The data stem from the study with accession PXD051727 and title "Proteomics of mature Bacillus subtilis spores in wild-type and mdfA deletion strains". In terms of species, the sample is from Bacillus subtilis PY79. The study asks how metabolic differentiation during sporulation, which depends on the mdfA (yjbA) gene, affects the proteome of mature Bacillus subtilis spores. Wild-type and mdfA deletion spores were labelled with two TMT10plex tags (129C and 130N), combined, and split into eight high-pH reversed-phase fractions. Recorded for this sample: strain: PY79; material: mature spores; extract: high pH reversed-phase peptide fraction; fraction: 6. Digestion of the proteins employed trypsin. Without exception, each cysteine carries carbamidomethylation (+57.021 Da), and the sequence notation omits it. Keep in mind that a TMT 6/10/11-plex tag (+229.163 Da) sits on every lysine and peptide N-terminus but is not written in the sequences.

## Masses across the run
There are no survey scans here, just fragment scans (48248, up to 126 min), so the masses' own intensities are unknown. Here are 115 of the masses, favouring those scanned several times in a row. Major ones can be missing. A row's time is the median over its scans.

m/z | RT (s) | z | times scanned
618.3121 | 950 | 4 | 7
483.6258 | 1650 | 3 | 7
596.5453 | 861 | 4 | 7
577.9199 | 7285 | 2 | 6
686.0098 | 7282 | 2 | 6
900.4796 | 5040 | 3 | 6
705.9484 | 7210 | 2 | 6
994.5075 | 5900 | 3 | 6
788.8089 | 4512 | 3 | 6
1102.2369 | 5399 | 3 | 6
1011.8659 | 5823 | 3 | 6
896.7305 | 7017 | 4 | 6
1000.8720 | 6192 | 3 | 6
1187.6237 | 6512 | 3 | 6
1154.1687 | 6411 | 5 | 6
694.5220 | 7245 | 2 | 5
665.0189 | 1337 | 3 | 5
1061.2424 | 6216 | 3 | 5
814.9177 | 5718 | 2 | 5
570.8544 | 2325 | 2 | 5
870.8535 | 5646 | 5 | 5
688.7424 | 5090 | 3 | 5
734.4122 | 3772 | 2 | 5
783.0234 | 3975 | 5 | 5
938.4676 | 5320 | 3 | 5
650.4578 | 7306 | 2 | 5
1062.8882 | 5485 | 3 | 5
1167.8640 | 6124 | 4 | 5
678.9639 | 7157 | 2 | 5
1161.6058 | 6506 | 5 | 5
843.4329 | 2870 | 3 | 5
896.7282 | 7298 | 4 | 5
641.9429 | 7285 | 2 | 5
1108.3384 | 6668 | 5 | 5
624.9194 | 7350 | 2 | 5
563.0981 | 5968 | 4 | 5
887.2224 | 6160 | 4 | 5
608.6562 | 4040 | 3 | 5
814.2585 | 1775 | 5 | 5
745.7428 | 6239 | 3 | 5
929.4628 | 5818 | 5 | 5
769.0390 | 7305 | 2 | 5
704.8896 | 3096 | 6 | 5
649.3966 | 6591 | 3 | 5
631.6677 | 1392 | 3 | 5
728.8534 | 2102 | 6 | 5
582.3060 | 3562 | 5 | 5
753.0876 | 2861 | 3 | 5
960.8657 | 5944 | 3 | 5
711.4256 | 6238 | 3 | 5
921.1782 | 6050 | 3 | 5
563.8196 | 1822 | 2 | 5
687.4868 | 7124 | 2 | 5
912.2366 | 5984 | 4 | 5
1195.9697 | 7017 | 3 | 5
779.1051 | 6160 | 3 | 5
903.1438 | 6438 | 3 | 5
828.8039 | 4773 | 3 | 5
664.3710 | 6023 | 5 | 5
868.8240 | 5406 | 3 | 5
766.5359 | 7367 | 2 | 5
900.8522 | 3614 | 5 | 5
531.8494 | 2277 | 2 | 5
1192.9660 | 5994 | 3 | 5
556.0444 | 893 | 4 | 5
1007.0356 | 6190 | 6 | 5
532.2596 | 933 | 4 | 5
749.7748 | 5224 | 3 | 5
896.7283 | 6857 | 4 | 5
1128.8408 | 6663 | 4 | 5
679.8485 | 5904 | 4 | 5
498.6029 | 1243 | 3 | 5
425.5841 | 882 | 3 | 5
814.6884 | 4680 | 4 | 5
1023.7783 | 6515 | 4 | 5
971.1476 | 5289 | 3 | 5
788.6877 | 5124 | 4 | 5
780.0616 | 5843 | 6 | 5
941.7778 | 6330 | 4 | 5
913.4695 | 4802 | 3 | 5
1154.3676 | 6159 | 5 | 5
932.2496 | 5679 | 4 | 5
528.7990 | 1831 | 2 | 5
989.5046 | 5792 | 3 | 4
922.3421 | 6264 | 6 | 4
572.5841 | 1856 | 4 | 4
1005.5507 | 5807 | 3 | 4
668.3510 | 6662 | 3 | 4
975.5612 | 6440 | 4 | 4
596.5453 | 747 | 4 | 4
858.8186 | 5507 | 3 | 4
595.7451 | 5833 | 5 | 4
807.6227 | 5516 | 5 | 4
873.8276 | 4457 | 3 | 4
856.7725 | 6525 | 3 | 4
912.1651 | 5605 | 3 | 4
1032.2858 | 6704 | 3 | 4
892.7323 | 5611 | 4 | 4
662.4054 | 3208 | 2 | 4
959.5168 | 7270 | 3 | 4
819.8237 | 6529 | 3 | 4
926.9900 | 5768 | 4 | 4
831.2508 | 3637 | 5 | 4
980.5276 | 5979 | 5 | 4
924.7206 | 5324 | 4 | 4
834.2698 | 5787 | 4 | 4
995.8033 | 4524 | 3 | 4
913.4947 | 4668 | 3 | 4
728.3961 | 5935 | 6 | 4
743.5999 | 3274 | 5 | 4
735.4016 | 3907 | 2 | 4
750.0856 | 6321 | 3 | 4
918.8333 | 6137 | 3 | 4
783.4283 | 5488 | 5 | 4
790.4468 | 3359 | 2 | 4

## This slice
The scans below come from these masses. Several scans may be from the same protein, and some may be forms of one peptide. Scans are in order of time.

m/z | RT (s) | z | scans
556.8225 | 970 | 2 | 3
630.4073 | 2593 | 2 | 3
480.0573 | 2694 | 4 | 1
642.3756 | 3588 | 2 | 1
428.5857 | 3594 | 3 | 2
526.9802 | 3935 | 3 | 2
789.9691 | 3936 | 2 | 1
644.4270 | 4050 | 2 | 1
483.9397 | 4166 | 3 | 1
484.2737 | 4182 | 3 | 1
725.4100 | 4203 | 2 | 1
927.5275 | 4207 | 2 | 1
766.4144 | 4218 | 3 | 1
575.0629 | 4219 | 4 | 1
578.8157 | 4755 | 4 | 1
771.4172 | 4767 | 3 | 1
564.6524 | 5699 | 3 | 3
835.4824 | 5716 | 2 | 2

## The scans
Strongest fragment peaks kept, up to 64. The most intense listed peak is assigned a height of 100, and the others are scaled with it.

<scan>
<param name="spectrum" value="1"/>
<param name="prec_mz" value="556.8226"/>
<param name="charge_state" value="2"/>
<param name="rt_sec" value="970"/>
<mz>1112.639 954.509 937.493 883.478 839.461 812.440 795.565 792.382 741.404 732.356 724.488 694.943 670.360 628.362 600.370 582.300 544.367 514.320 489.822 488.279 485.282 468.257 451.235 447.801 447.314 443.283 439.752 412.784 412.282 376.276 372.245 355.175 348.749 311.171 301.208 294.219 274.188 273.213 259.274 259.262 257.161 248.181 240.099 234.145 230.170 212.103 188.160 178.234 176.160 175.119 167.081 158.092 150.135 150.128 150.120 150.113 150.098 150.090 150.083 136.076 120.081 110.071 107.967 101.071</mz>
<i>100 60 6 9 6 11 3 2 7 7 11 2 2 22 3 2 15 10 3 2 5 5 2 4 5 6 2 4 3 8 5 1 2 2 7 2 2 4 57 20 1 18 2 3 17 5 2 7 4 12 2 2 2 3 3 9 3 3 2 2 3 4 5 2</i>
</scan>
Peak annotations:
175.119: y1
274.188: y2
485.282: y4
670.360: y6
741.404: y7
812.440: y8
301.208: b1
372.245: b2
443.283: b3
514.320: b4
628.362: b5
839.461: b7
158.092: y1-NH3
257.161: y2-NH3
468.257: y4-NH3
582.300: y5-NH3
273.213: a1
600.370: a5
1112.639: precursor
311.171: int PNV
230.170: cleaved tag
Potential peptides:
#1 AAAANPNVR - 0.99
Source protein: Surfactin synthase subunit 2 (srfAB, Q04747)

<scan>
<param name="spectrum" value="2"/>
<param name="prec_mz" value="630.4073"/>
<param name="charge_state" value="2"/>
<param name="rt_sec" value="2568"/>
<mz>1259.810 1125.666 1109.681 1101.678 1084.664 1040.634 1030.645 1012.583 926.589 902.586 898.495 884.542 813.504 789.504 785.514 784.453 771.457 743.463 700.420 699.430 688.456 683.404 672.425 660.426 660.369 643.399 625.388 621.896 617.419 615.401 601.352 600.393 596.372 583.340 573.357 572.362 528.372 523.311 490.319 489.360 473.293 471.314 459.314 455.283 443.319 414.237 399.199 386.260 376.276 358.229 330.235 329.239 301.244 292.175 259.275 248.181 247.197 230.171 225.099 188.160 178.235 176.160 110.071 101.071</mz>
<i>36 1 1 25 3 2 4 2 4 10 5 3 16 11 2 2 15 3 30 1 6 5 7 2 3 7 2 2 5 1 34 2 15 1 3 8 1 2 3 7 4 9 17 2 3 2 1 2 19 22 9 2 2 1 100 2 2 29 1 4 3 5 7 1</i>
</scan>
Peak annotations:
376.276: y1
489.360: y2
617.419: y3
688.456: y4
789.504: y5
902.586: y6
358.229: b1
471.314: b2
572.362: b3
643.399: b4
771.457: b5
884.542: b6
600.393: y3-NH3
625.388: b4-H2O
330.235: a1
443.319: a2
615.401: a4
743.463: a5
621.896: precursor-NH3²⁺
1259.810: precursor
414.237: int ITAQ
101.071: imm Q
230.171: cleaved tag
Potential peptides:
#1 QITAQIK - 0.99
Source protein: Surfactin synthase subunit 2 (srfAB, Q04747)
Probable co-eluting peptide: VGSQVIINTSHM[+15.9949]K/3 at m/z 630.03, with b2 386.260, b3 473.293, y2 523.311, b4 601.352, y3 660.369, b5 700.420, b6 813.504, b7 926.589, b8 1040.634

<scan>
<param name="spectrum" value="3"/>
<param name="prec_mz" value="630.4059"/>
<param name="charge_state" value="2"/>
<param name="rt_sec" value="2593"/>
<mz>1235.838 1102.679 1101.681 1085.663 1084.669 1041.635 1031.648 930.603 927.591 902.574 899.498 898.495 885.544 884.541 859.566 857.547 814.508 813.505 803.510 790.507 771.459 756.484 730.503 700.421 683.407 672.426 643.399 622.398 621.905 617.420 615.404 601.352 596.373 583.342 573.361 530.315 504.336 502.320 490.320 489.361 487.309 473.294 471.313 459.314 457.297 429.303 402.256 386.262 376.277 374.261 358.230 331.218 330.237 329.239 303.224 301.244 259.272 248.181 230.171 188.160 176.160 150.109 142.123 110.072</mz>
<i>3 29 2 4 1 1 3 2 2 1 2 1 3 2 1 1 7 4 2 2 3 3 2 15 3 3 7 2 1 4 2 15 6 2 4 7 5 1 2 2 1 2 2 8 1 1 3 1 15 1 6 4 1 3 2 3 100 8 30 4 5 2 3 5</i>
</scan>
Peak annotations:
376.277: y1
504.336: y2
617.420: y3
730.503: y4
331.218: b1
402.256: b2
530.315: b3
643.399: b4
756.484: b5
884.541: b6
487.309: y2-NH3
303.224: a1
374.261: a2
502.320: a3
615.404: a4
230.171: cleaved tag
Potential peptides:
#1 TAQLIQK - 0.90
Probable co-eluting peptide: VGSQVIINTSHM[+15.9949]K/3 at m/z 630.03, with b2 386.262, b3 473.294, b4 601.352, b5 700.421, b6 813.505

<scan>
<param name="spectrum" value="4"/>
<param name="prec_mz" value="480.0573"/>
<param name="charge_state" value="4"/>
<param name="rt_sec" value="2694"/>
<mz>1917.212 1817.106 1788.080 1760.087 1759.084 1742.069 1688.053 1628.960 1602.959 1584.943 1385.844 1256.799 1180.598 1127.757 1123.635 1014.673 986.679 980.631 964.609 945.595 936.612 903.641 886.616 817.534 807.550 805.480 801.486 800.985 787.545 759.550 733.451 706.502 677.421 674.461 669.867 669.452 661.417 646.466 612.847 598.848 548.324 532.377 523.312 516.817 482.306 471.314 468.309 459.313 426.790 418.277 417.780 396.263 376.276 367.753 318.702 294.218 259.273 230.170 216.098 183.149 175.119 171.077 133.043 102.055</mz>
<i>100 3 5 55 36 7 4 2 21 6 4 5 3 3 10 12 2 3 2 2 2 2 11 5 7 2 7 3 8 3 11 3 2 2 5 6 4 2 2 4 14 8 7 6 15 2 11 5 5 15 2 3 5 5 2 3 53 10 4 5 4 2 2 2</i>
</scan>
Peak annotations:
175.119: y1
532.377: y2
661.417: y3
674.461: b2
787.545: b3
886.616: b4
1014.673: b5
1127.757: b6
1256.799: b7
1385.844: b8
646.466: a2
759.550: a3
986.679: a5
1917.212: precursor
102.055: imm E
230.170: cleaved tag
Potential peptides:
#1 SKLVQLEEKR - 0.90
Source protein: Surfactin synthase subunit 2 (srfAB, Q04747)

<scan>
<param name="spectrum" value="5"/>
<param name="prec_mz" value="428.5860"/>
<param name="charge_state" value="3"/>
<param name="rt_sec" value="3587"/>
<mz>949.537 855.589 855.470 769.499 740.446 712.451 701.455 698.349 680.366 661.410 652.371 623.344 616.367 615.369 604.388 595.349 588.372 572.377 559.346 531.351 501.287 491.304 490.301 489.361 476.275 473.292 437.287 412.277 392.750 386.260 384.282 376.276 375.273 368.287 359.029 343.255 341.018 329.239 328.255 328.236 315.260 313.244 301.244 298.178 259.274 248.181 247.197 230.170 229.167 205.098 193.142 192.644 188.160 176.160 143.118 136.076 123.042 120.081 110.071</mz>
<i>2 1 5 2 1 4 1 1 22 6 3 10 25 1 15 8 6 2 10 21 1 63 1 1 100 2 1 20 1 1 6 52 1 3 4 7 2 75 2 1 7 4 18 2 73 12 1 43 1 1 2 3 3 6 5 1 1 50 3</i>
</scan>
Peak annotations:
376.276: y1
491.304: y2
604.388: y3
661.410: y4
329.239: b1
476.275: b2
623.344: b3
680.366: b4
473.292: y2-H2O
412.277: b2-CH4SO
559.346: b3-CH4SO
616.367: b4-CH4SO
301.244: a1
595.349: a3
652.371: a4
205.098: int FG
120.081: imm F
230.170: cleaved tag
Potential peptides:
#1 VM[+15.9949]FGLDK - 0.99
Source protein: Surfactin synthase subunit 2 (srfAB, Q04747)

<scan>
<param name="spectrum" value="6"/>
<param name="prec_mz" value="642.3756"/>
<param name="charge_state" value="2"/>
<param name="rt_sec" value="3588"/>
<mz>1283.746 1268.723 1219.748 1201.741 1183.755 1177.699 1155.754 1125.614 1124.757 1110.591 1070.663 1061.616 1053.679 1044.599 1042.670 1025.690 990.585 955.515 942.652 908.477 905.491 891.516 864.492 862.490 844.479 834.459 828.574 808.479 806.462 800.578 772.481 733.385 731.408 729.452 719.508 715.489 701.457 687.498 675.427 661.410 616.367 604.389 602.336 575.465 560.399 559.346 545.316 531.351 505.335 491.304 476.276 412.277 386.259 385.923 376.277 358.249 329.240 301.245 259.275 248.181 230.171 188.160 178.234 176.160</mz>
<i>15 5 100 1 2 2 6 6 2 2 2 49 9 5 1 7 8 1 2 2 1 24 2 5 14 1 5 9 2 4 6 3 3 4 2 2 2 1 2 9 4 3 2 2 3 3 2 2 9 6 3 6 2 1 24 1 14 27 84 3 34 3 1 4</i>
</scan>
Same neutral mass as scan 5, in a different charge state and at about the same time. Shared peaks include scan 5's b1, b2, y1, y2, y3 and y4.
Peak annotations:
376.277: y1
491.304: y2
604.389: y3
661.410: y4
808.479: y5
955.515: y6
329.240: b1
476.276: b2
908.477: b6
891.516: y6-CH4SO
412.277: b2-CH4SO
559.346: b3-CH4SO
616.367: b4-CH4SO
729.452: b5-CH4SO
844.479: b6-CH4SO
301.245: a1
1283.746: precursor
230.171: cleaved tag
Potential peptides:
#1 VM[+15.9949]FGLDK - 0.99
Source protein: Surfactin synthase subunit 2 (srfAB, Q04747)
Probable co-eluting peptide: QKLPQVPDALK/3 at m/z 642.08, with y3 560.399, y4 675.427, b2 715.489, y5 772.481, b3 828.574, b5 1053.679

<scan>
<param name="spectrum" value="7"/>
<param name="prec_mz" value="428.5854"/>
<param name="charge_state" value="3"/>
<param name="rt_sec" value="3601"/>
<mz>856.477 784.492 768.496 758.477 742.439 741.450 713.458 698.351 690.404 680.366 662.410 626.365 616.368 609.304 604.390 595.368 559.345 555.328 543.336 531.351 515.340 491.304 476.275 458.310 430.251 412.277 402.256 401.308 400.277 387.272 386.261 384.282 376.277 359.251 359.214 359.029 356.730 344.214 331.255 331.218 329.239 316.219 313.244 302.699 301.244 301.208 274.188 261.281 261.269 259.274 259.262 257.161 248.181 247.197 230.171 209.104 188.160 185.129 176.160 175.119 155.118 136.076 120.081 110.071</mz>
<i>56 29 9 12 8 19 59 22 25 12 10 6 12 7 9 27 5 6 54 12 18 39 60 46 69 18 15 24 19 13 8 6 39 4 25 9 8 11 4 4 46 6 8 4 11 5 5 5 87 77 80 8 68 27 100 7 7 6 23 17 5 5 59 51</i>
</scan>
Same precursor as scan 5 and at about the same time. Recurring here: that scan's b1, b2, b4, y1, y2 and y3.
Peak annotations:
376.277: y1
491.304: y2
604.390: y3
302.699: y3²⁺
329.239: b1
476.275: b2
680.366: b4
359.251: y1-NH3
412.277: b2-CH4SO
559.345: b3-CH4SO
616.368: b4-CH4SO
301.244: a1
120.081: imm F
230.171: cleaved tag
Potential peptides:
#1 VM[+15.9949]FGLDK - 0.98
Source protein: Surfactin synthase subunit 2 (srfAB, Q04747)

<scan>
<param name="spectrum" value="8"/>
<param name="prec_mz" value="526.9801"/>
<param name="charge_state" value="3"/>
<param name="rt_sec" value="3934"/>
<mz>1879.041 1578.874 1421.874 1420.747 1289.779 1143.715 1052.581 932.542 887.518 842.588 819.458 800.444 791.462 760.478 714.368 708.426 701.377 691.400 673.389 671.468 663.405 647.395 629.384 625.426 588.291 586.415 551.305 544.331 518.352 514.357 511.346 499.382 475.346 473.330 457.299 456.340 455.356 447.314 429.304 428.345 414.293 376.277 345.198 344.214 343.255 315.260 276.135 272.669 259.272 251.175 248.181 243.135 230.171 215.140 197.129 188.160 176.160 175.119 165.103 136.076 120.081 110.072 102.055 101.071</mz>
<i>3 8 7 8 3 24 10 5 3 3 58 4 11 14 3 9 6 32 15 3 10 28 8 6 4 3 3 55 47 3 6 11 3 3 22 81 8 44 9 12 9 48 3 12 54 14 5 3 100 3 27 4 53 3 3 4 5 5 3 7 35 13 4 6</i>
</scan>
Peak annotations:
376.277: y1
447.314: y2
518.352: y3
647.395: y4
760.478: y5
344.214: b1
457.299: b2
544.331: b3
691.400: b4
819.458: b5
932.542: b6
629.384: y4-H2O
673.389: b4-H2O
429.304: a2
663.405: a4
791.462: a5
215.140: int LE-CO
243.135: int LE
276.135: int FQ
101.071: imm Q
102.055: imm E
120.081: imm F
230.171: cleaved tag
Potential peptides:
#1 NISFQLEAAK - 0.99
Source protein: Surfactin synthase subunit 2 (srfAB, Q04747)

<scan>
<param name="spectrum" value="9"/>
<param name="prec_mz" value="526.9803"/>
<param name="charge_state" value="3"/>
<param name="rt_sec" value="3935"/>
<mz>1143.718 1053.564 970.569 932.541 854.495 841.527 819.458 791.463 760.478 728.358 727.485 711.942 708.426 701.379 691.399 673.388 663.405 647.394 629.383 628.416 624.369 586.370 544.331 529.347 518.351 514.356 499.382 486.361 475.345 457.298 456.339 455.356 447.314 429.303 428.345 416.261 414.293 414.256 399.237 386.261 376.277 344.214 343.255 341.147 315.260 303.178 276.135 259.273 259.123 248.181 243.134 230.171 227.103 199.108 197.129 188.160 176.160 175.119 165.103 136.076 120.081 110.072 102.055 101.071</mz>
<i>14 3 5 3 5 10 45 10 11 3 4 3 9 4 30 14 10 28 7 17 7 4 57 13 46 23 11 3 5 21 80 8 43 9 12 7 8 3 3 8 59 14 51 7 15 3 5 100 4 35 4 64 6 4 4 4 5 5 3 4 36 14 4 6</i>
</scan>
Same precursor as scan 8 and at about the same time. Shared peaks include scan 8's b4, b5, b6, y1, y2, y3, y4 and y5.
Peak annotations:
376.277: y1
447.314: y2
518.351: y3
647.394: y4
760.478: y5
344.214: b1
457.298: b2
544.331: b3
691.399: b4
819.458: b5
932.541: b6
629.383: y4-H2O
673.388: b4-H2O
429.303: a2
663.405: a4
791.463: a5
101.071: imm Q
102.055: imm E
120.081: imm F
230.171: cleaved tag
Potential peptides:
#1 NISFQLEAAK - 0.99
Source protein: Surfactin synthase subunit 2 (srfAB, Q04747)

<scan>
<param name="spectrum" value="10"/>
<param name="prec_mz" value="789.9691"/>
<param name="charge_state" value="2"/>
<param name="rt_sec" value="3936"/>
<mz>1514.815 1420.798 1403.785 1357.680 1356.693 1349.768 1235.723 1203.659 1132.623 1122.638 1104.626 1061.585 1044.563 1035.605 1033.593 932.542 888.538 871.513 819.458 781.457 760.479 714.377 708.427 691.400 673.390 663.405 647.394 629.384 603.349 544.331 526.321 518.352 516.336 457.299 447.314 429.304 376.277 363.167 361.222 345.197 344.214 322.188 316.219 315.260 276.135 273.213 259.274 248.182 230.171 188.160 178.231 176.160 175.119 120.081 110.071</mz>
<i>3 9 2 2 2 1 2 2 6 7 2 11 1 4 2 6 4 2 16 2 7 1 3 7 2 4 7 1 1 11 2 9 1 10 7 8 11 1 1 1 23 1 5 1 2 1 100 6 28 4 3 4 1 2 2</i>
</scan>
The same neutral mass as scan 9, at another charge and at about the same time. Shared peaks include that scan's b4, b5, b6, y1, y2, y3, y4 and y5.
Peak annotations:
376.277: y1
447.314: y2
518.352: y3
647.394: y4
760.479: y5
888.538: y6
1035.605: y7
1122.638: y8
1235.723: y9
344.214: b1
457.299: b2
544.331: b3
691.400: b4
819.458: b5
932.542: b6
1061.585: b7
1132.623: b8
1203.659: b9
629.384: y4-H2O
871.513: y6-NH3
1104.626: y8-H2O
526.321: b3-H2O
673.390: b4-H2O
1044.563: b7-NH3
316.219: a1
429.304: a2
516.336: a3
663.405: a4
1033.593: a7
781.457: precursor-NH3²⁺
276.135: int FQ
363.167: int SFQ
120.081: imm F
230.171: cleaved tag
Potential peptides:
#1 NISFQLEAAK - 0.99
Source protein: Surfactin synthase subunit 2 (srfAB, Q04747)

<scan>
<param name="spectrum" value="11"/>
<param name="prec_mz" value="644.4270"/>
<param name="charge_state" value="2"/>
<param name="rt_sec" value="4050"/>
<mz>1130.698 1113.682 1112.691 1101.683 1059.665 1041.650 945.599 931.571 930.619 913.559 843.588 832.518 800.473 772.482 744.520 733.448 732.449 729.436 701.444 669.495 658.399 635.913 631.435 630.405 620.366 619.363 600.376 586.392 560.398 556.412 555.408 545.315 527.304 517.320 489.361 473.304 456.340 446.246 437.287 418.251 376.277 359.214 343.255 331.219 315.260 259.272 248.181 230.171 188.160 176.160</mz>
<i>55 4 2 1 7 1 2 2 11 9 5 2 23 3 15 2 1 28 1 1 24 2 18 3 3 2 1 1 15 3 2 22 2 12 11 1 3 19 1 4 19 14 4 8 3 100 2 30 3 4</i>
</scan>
Peak annotations:
376.277: y1
619.363: y4
732.449: y5
343.255: b1
456.340: b2
555.408: b3
545.315: y3-NH3
315.260: a1
230.171: cleaved tag
556.412: b3+i
620.366: y4+i
733.448: y5+i
Potential peptides:
#1 LIVLGGEK as its M+1 isotope - 0.65
Source protein: Surfactin synthase subunit 2 (srfAB, Q04747), if the peptide is right

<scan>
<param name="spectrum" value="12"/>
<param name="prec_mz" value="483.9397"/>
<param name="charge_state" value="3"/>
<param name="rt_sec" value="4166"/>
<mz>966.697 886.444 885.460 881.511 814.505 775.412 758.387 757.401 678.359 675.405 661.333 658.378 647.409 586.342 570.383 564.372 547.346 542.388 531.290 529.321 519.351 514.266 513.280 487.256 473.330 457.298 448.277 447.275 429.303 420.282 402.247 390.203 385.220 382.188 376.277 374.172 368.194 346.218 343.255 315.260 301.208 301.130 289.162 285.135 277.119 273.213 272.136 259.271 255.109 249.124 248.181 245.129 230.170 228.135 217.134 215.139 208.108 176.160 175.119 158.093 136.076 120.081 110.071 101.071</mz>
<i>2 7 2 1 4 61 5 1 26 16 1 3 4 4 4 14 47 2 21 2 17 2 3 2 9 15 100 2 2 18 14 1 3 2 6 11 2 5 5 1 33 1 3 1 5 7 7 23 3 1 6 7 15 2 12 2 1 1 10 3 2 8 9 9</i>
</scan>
Peak annotations:
175.119: y1
289.162: y2
402.247: y3
531.290: y4
678.359: y5
775.412: y6
301.208: b1
448.277: b2
547.346: b3
675.405: b4
158.093: y1-NH3
272.136: y2-NH3
385.220: y3-NH3
513.280: y4-H2O
514.266: y4-NH3
661.333: y5-NH3
757.401: y6-H2O
758.387: y6-NH3
885.460: y7-H2O
886.444: y7-NH3
658.378: b4-NH3
273.213: a1
420.282: a2
519.351: a3
647.409: a4
217.134: int PF-CO
228.135: int VQ
245.129: int PF
249.124: int FE-CO
277.119: int FE
374.172: int PFE
390.203: int FEL
487.256: int PFEL
101.071: imm Q
120.081: imm F
230.170: cleaved tag
Potential peptides:
#1 AFVQPFELNR - 0.99
Source protein: Surfactin synthase subunit 2 (srfAB, Q04747)

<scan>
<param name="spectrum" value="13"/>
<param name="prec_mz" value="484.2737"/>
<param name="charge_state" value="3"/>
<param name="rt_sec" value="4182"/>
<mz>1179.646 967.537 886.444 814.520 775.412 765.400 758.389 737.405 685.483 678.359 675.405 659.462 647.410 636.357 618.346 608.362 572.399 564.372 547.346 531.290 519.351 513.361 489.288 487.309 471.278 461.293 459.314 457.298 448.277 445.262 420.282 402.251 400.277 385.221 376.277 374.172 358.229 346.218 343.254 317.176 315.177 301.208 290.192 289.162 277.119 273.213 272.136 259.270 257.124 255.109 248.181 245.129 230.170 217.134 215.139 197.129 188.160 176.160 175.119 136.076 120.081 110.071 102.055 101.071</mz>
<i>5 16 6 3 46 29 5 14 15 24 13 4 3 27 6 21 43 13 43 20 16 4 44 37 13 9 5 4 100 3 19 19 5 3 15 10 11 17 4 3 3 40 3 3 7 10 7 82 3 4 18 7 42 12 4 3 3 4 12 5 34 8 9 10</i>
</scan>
Peak annotations:
175.119: y1
289.162: y2
402.251: y3
531.290: y4
678.359: y5
775.412: y6
301.208: b1
448.277: b2
547.346: b3
675.405: b4
272.136: y2-NH3
385.221: y3-NH3
758.389: y6-NH3
886.444: y7-NH3
273.213: a1
420.282: a2
519.351: a3
647.410: a4
217.134: int PF-CO
245.129: int PF
277.119: int FE
374.172: int PFE
101.071: imm Q
102.055: imm E
120.081: imm F
230.170: cleaved tag
Potential peptides:
#1 AFVQPFELNR as its M+1 isotope - 0.99
Source protein: Surfactin synthase subunit 2 (srfAB, Q04747)

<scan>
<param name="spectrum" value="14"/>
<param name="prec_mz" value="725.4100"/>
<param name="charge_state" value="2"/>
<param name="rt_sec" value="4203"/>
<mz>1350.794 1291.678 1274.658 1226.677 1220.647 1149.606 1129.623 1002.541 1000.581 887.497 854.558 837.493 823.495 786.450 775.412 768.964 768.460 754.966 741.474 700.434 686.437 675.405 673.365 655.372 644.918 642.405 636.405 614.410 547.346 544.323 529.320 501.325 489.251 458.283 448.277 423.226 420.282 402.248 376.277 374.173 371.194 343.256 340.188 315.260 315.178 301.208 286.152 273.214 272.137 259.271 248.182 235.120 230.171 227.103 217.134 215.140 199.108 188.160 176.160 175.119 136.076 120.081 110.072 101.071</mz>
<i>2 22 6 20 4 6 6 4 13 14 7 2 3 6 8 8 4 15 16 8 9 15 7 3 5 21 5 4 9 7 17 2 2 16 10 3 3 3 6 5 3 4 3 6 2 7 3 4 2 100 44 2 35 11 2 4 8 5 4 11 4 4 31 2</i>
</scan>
The same neutral mass as scan 12, in a different charge state. The peaks in common include scan 12's b1, b2, b3, b4, y1, y3 and y6.
Peak annotations:
175.119: y1
402.248: y3
775.412: y6
1002.541: y8
1149.606: y9
301.208: b1
448.277: b2
547.346: b3
675.405: b4
272.137: y2-NH3
273.214: a1
420.282: a2
101.071: imm Q
120.081: imm F
230.171: cleaved tag
Potential peptides:
#1 AFVQPFELNR - 0.90
Source protein: Surfactin synthase subunit 2 (srfAB, Q04747)

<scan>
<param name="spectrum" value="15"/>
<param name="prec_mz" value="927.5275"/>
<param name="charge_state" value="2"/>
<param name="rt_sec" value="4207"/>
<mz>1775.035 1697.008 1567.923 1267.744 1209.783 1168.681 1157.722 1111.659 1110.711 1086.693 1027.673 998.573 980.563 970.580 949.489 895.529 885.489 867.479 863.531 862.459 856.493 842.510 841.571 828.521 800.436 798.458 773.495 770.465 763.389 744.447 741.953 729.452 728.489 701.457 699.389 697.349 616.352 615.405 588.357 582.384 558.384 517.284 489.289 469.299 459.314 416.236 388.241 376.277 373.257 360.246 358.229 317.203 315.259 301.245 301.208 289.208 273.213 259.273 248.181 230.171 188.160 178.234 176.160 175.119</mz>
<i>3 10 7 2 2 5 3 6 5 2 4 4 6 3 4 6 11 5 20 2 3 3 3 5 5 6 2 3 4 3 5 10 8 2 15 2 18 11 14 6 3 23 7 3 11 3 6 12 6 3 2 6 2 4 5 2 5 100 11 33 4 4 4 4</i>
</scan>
Peak annotations:
376.277: y1
317.203: b1
388.241: b2
517.284: b3
616.352: b4
763.389: b5
862.459: b6
949.489: b7
459.314: y2-CH4SO
558.384: y3-CH4SO
615.405: y4-CH4SO
728.489: y5-CH4SO
841.571: y6-CH4SO
1027.673: y8-CH4SO
699.389: b5-CH4SO
798.458: b6-CH4SO
885.489: b7-CH4SO
998.573: b8-CH4SO
1111.659: b9-CH4SO
1168.681: b10-CH4SO
1267.744: b11-CH4SO
289.208: a1
360.246: a2
489.289: a3
588.357: a4
895.529: precursor-CH4SO²⁺
230.171: cleaved tag
Potential peptides:
#1 SAEVM[+15.9949]VSILGVM[+15.9949]K - 0.99
Source protein: Surfactin synthase subunit 2 (srfAB, Q04747)
Probable co-eluting peptide: GKELLSAPLDVVR/2 at m/z 928.08, with y1 175.119, y3 373.257, b3 773.495, y8 856.493, b6 1086.693

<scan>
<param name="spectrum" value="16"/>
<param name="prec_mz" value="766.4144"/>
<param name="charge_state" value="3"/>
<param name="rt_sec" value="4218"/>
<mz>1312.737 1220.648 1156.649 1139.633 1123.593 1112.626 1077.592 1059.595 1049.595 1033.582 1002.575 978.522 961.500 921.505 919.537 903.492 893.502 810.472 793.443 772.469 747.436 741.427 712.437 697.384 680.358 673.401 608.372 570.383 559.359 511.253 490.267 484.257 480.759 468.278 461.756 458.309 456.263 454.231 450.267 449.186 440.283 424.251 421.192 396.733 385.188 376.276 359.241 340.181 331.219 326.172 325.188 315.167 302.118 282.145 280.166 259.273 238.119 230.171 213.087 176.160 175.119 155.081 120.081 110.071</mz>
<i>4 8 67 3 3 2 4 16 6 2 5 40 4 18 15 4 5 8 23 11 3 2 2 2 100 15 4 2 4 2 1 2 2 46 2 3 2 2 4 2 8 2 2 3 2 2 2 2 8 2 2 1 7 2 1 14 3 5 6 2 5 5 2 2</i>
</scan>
Peak annotations:
175.119: y1
359.241: y3
458.309: y4
559.359: y5
673.401: y6
772.469: y7
919.537: y8
1123.593: y10
1220.648: y11
331.219: b1
468.278: b2
680.358: b4
793.443: b5
921.505: b6
978.522: b7
1077.592: b8
1002.575: y9-CH4SO
1059.595: y10-CH4SO
1156.649: y11-CH4SO
1312.737: y13-CH4SO
450.267: b2-H2O
903.492: b6-H2O
961.500: b7-NH3
480.759: b7-H2O²⁺
440.283: a2
893.502: a6
1049.595: a8
155.081: int PG
213.087: int PD
302.118: int PGM[+15.9949]
315.167: int VNT
326.172: int PDL
449.186: int PGM[+15.9949]F
454.231: int PDLQ
511.253: int PDLQG
110.071: imm H
120.081: imm F
230.171: cleaved tag
Potential peptides:
#1 THPDLQGVPGM[+15.9949]FVNTVALR - 0.99
Source protein: Surfactin synthase subunit 2 (srfAB, Q04747)

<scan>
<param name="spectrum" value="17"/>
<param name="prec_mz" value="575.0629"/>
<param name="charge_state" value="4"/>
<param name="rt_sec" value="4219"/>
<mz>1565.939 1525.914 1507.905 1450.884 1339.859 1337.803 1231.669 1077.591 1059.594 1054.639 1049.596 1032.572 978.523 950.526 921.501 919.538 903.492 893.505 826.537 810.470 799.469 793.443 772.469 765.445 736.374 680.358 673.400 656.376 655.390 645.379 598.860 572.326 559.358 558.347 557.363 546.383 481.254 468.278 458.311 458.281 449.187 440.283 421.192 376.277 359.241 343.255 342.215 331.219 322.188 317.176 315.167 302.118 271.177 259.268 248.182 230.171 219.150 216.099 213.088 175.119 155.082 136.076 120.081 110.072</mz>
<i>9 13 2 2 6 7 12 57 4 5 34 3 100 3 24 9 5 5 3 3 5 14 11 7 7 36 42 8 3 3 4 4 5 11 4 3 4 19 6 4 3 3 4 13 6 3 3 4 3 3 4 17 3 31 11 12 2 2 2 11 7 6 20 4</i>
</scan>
Same neutral mass as scan 16, at another charge and at about the same time. The peaks in common include that scan's b8, y1, y3, y4, y5, y6, y7 and y8.
Peak annotations:
175.119: y1
359.241: y3
458.311: y4
559.358: y5
673.400: y6
772.469: y7
919.538: y8
331.219: b1
468.278: b2
680.358: b4
793.443: b5
921.501: b6
978.523: b7
1077.591: b8
1231.669: b10
271.177: y2-NH3
342.215: y3-NH3
655.390: y6-H2O
656.376: y6-NH3
1059.594: y10-CH4SO
903.492: b6-H2O
481.254: b7-NH3²⁺
440.283: a2
765.445: a5
893.505: a6
950.526: a7
1049.596: a8
155.082: int PG
213.088: int PD
216.099: int NT
302.118: int PGM[+15.9949]
315.167: int VNT
449.187: int PGM[+15.9949]F
110.072: imm H
120.081: imm F
230.171: cleaved tag
Potential peptides:
#1 THPDLQGVPGM[+15.9949]FVNTVALR - 0.99
Source protein: Surfactin synthase subunit 2 (srfAB, Q04747)
Probable co-eluting peptide: LVIDRVPSVEIVR/3 at m/z 575.36, with y7 799.469, b5 826.537, y9 1054.639, b10 1337.803, b11 1450.884

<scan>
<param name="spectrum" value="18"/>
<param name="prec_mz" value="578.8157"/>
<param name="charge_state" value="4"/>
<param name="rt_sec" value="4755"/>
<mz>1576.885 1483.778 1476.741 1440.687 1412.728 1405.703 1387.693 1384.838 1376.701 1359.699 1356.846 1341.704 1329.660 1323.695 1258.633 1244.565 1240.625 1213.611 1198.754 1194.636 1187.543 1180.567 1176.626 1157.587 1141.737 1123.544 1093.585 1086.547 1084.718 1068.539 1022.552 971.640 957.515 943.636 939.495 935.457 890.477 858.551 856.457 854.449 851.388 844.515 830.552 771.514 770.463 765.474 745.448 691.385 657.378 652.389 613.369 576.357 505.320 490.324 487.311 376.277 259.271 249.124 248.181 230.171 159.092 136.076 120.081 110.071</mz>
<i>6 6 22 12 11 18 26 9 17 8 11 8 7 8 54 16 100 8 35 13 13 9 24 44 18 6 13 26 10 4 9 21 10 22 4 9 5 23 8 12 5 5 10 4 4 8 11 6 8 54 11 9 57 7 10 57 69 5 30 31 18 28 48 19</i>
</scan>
Peak annotations:
376.277: y1
505.320: y2
652.389: y3
765.474: y4
856.457: b5
1086.547: b7
1157.587: b8
1258.633: b9
1405.703: b10
1476.741: b11
487.311: y2-H2O
939.495: b6-H2O
1022.552: b7-CH4SO
1068.539: b7-H2O
1093.585: b8-CH4SO
1194.636: b9-CH4SO
1240.625: b9-H2O
1341.704: b10-CH4SO
1387.693: b10-H2O
1483.778: b12-CH4SO
249.124: int TF
110.071: imm H
120.081: imm F
230.171: cleaved tag
Potential peptides:
#1 HM[+15.9949]TQITEATFAALFEK - 0.99
Source protein: Surfactin synthase subunit 2 (srfAB, Q04747)

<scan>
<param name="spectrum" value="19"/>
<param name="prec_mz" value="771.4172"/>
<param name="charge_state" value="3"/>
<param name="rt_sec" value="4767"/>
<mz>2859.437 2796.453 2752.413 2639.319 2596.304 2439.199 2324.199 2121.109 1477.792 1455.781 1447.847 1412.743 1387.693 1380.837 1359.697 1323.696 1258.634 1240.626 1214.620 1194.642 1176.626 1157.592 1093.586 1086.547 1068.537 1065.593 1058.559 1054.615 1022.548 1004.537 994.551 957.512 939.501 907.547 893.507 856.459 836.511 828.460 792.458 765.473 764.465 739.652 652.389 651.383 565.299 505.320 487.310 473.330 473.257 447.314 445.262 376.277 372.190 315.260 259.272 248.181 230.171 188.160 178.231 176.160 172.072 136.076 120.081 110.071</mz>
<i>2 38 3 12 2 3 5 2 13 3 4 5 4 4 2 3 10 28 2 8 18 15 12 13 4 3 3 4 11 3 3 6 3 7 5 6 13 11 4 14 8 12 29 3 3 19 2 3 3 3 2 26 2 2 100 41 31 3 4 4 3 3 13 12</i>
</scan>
Same neutral mass as scan 18, at another charge and at about the same time. The peaks in common include that scan's b5, b7, b8, b9, y1, y2, y3 and y4.
Peak annotations:
376.277: y1
505.320: y2
652.389: y3
765.473: y4
836.511: y5
907.547: y6
1054.615: y7
372.190: b4²⁺
856.459: b5
957.512: b6
1086.547: b7
1157.592: b8
1258.634: b9
487.310: y2-H2O
792.458: b5-CH4SO
893.507: b6-CH4SO
939.501: b6-H2O
1022.548: b7-CH4SO
1068.537: b7-H2O
1093.586: b8-CH4SO
1194.642: b9-CH4SO
1240.626: b9-H2O
1387.693: b10-H2O
1412.743: b11-CH4SO
828.460: a5
1058.559: a7
110.071: imm H
120.081: imm F
230.171: cleaved tag
Potential peptides:
#1 HM[+15.9949]TQITEATFAALFEK - 0.99
Source protein: Surfactin synthase subunit 2 (srfAB, Q04747)

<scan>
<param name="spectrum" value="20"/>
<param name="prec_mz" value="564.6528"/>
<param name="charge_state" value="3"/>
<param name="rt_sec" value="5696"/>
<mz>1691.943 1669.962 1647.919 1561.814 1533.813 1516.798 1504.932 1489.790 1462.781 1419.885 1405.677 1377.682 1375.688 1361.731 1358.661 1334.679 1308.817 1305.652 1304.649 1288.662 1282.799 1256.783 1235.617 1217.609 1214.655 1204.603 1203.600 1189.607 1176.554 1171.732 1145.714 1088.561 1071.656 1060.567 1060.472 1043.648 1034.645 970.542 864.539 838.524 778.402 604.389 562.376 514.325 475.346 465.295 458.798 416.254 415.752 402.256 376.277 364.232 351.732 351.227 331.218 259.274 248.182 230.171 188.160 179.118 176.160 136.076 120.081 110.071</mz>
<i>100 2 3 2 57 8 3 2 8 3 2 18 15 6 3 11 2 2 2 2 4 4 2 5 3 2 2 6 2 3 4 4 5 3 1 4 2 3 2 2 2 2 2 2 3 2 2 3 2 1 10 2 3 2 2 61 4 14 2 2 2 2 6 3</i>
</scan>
Peak annotations:
376.277: y1
475.346: y2
604.389: y3
1214.655: y8
1361.731: y9
331.218: b1
1088.561: b7
1217.609: b8
1060.567: a7
1189.607: a8
1691.943: precursor
120.081: imm F
230.171: cleaved tag
Potential peptides:
#1 TFAQFLEEVK, carrying a sodium ion in place of a proton (+21.982 Da) at an undetermined site - 0.25
Source protein: Surfactin synthase subunit 2 (srfAB, Q04747), if the peptide is right

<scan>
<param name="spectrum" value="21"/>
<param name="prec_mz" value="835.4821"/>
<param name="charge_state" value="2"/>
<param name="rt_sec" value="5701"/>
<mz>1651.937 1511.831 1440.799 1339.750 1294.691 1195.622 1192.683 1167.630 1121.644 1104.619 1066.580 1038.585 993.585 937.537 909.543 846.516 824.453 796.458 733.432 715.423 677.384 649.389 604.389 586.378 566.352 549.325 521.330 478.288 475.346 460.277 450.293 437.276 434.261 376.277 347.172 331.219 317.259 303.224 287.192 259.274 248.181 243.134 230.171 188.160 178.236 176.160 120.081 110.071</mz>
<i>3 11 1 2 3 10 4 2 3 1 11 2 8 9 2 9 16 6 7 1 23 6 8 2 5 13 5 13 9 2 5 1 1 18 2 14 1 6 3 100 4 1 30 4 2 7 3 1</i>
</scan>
Peak annotations:
376.277: y1
475.346: y2
604.389: y3
733.432: y4
846.516: y5
993.585: y6
1121.644: y7
1192.683: y8
1339.750: y9
331.219: b1
478.288: b2
549.325: b3
677.384: b4
824.453: b5
937.537: b6
1066.580: b7
1195.622: b8
1294.691: b9
586.378: y3-H2O
715.423: y4-H2O
1104.619: y7-NH3
460.277: b2-H2O
303.224: a1
450.293: a2
521.330: a3
649.389: a4
796.458: a5
909.543: a6
1038.585: a7
1167.630: a8
243.134: int LE
347.172: int FAQ
120.081: imm F
230.171: cleaved tag
Potential peptides:
#1 TFAQFLEEVK - 0.99
Source protein: Surfactin synthase subunit 2 (srfAB, Q04747)

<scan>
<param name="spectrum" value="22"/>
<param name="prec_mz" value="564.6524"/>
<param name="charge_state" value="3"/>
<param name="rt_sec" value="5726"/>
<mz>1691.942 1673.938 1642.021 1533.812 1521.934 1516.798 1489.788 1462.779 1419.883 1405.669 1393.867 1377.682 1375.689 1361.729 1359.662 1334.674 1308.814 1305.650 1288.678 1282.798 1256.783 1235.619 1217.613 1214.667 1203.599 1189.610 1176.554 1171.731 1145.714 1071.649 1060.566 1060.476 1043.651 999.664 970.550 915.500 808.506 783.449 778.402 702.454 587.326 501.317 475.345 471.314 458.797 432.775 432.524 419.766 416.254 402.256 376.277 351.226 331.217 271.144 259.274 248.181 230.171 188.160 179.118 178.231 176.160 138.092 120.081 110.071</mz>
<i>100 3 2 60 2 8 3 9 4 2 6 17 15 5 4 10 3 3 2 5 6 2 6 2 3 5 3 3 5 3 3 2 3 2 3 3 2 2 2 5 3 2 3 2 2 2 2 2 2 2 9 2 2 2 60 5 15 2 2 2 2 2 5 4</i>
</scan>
Peak annotations: no ion series assigned
Potential peptides: unassigned

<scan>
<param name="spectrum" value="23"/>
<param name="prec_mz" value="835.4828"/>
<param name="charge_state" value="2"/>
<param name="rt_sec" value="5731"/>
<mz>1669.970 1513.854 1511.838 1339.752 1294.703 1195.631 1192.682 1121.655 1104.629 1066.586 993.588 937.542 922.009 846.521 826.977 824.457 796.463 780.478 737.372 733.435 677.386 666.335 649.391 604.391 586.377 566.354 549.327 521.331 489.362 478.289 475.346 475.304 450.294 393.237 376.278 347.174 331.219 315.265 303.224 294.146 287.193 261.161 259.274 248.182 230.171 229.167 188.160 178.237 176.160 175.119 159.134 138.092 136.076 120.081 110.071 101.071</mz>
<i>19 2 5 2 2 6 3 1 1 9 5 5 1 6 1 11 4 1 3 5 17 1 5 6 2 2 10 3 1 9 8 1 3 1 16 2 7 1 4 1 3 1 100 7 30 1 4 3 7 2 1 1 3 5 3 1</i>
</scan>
Same precursor as scan 21. Recurring here: scan 21's y2, y3, y4, y5, y6, y7, y8 and y9.
Peak annotations:
376.278: y1
475.346: y2
604.391: y3
733.435: y4
846.521: y5
993.588: y6
1121.655: y7
1192.682: y8
1339.752: y9
331.219: b1
478.289: b2
549.327: b3
677.386: b4
824.457: b5
937.542: b6
1066.586: b7
1195.631: b8
1294.703: b9
586.377: y3-H2O
1104.629: y7-NH3
303.224: a1
450.294: a2
521.331: a3
649.391: a4
796.463: a5
826.977: precursor-NH3²⁺
1669.970: precursor
261.161: int FL
347.174: int FAQ
101.071: imm Q
120.081: imm F
230.171: cleaved tag
Potential peptides:
#1 TFAQFLEEVK - 0.99
Source protein: Surfactin synthase subunit 2 (srfAB, Q04747)

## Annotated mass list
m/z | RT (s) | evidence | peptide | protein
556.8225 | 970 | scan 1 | AAAANPNVR | srfAB
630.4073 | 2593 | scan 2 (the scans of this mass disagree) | QITAQIK | srfAB
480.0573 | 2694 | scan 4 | SKLVQLEEKR | srfAB
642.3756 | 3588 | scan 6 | VM[+15.9949]FGLDK | srfAB
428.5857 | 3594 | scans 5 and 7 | VM[+15.9949]FGLDK | srfAB
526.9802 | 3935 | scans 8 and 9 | NISFQLEAAK | srfAB
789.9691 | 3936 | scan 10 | NISFQLEAAK | srfAB
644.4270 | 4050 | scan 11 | LIVLGGEK as its M+1 isotope (uncertain) | srfAB, if the peptide is right
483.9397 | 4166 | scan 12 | AFVQPFELNR | srfAB
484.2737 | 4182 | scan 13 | AFVQPFELNR as its M+1 isotope | srfAB
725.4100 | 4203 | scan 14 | AFVQPFELNR | srfAB
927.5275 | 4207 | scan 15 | SAEVM[+15.9949]VSILGVM[+15.9949]K | srfAB
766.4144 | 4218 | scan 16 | THPDLQGVPGM[+15.9949]FVNTVALR | srfAB
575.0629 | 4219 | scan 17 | THPDLQGVPGM[+15.9949]FVNTVALR | srfAB
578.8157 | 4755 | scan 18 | HM[+15.9949]TQITEATFAALFEK | srfAB
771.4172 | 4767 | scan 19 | HM[+15.9949]TQITEATFAALFEK | srfAB
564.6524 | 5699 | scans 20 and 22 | TFAQFLEEVK + a sodium ion in place of a proton (+21.982 Da) (site open) (only a guess) | srfAB, if the peptide is right
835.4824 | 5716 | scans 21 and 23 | TFAQFLEEVK | srfAB

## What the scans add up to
- Scans 1, 2, 4, 5, 6, 7, 8, 9, 10, 12, 13, 14, 15, 16, 17, 18, 19, 21 and 23: 10 peptides of Surfactin synthase subunit 2 (srfAB, Q04747). These scans cover residues 1129-1138, 1150-1159, 1165-1174, 1264-1277, 1318-1336, 1344-1353, 1461-1469, 1489-1504 and 1556-1568 of its 3583 residues. Scans 11 and 20 may belong here too.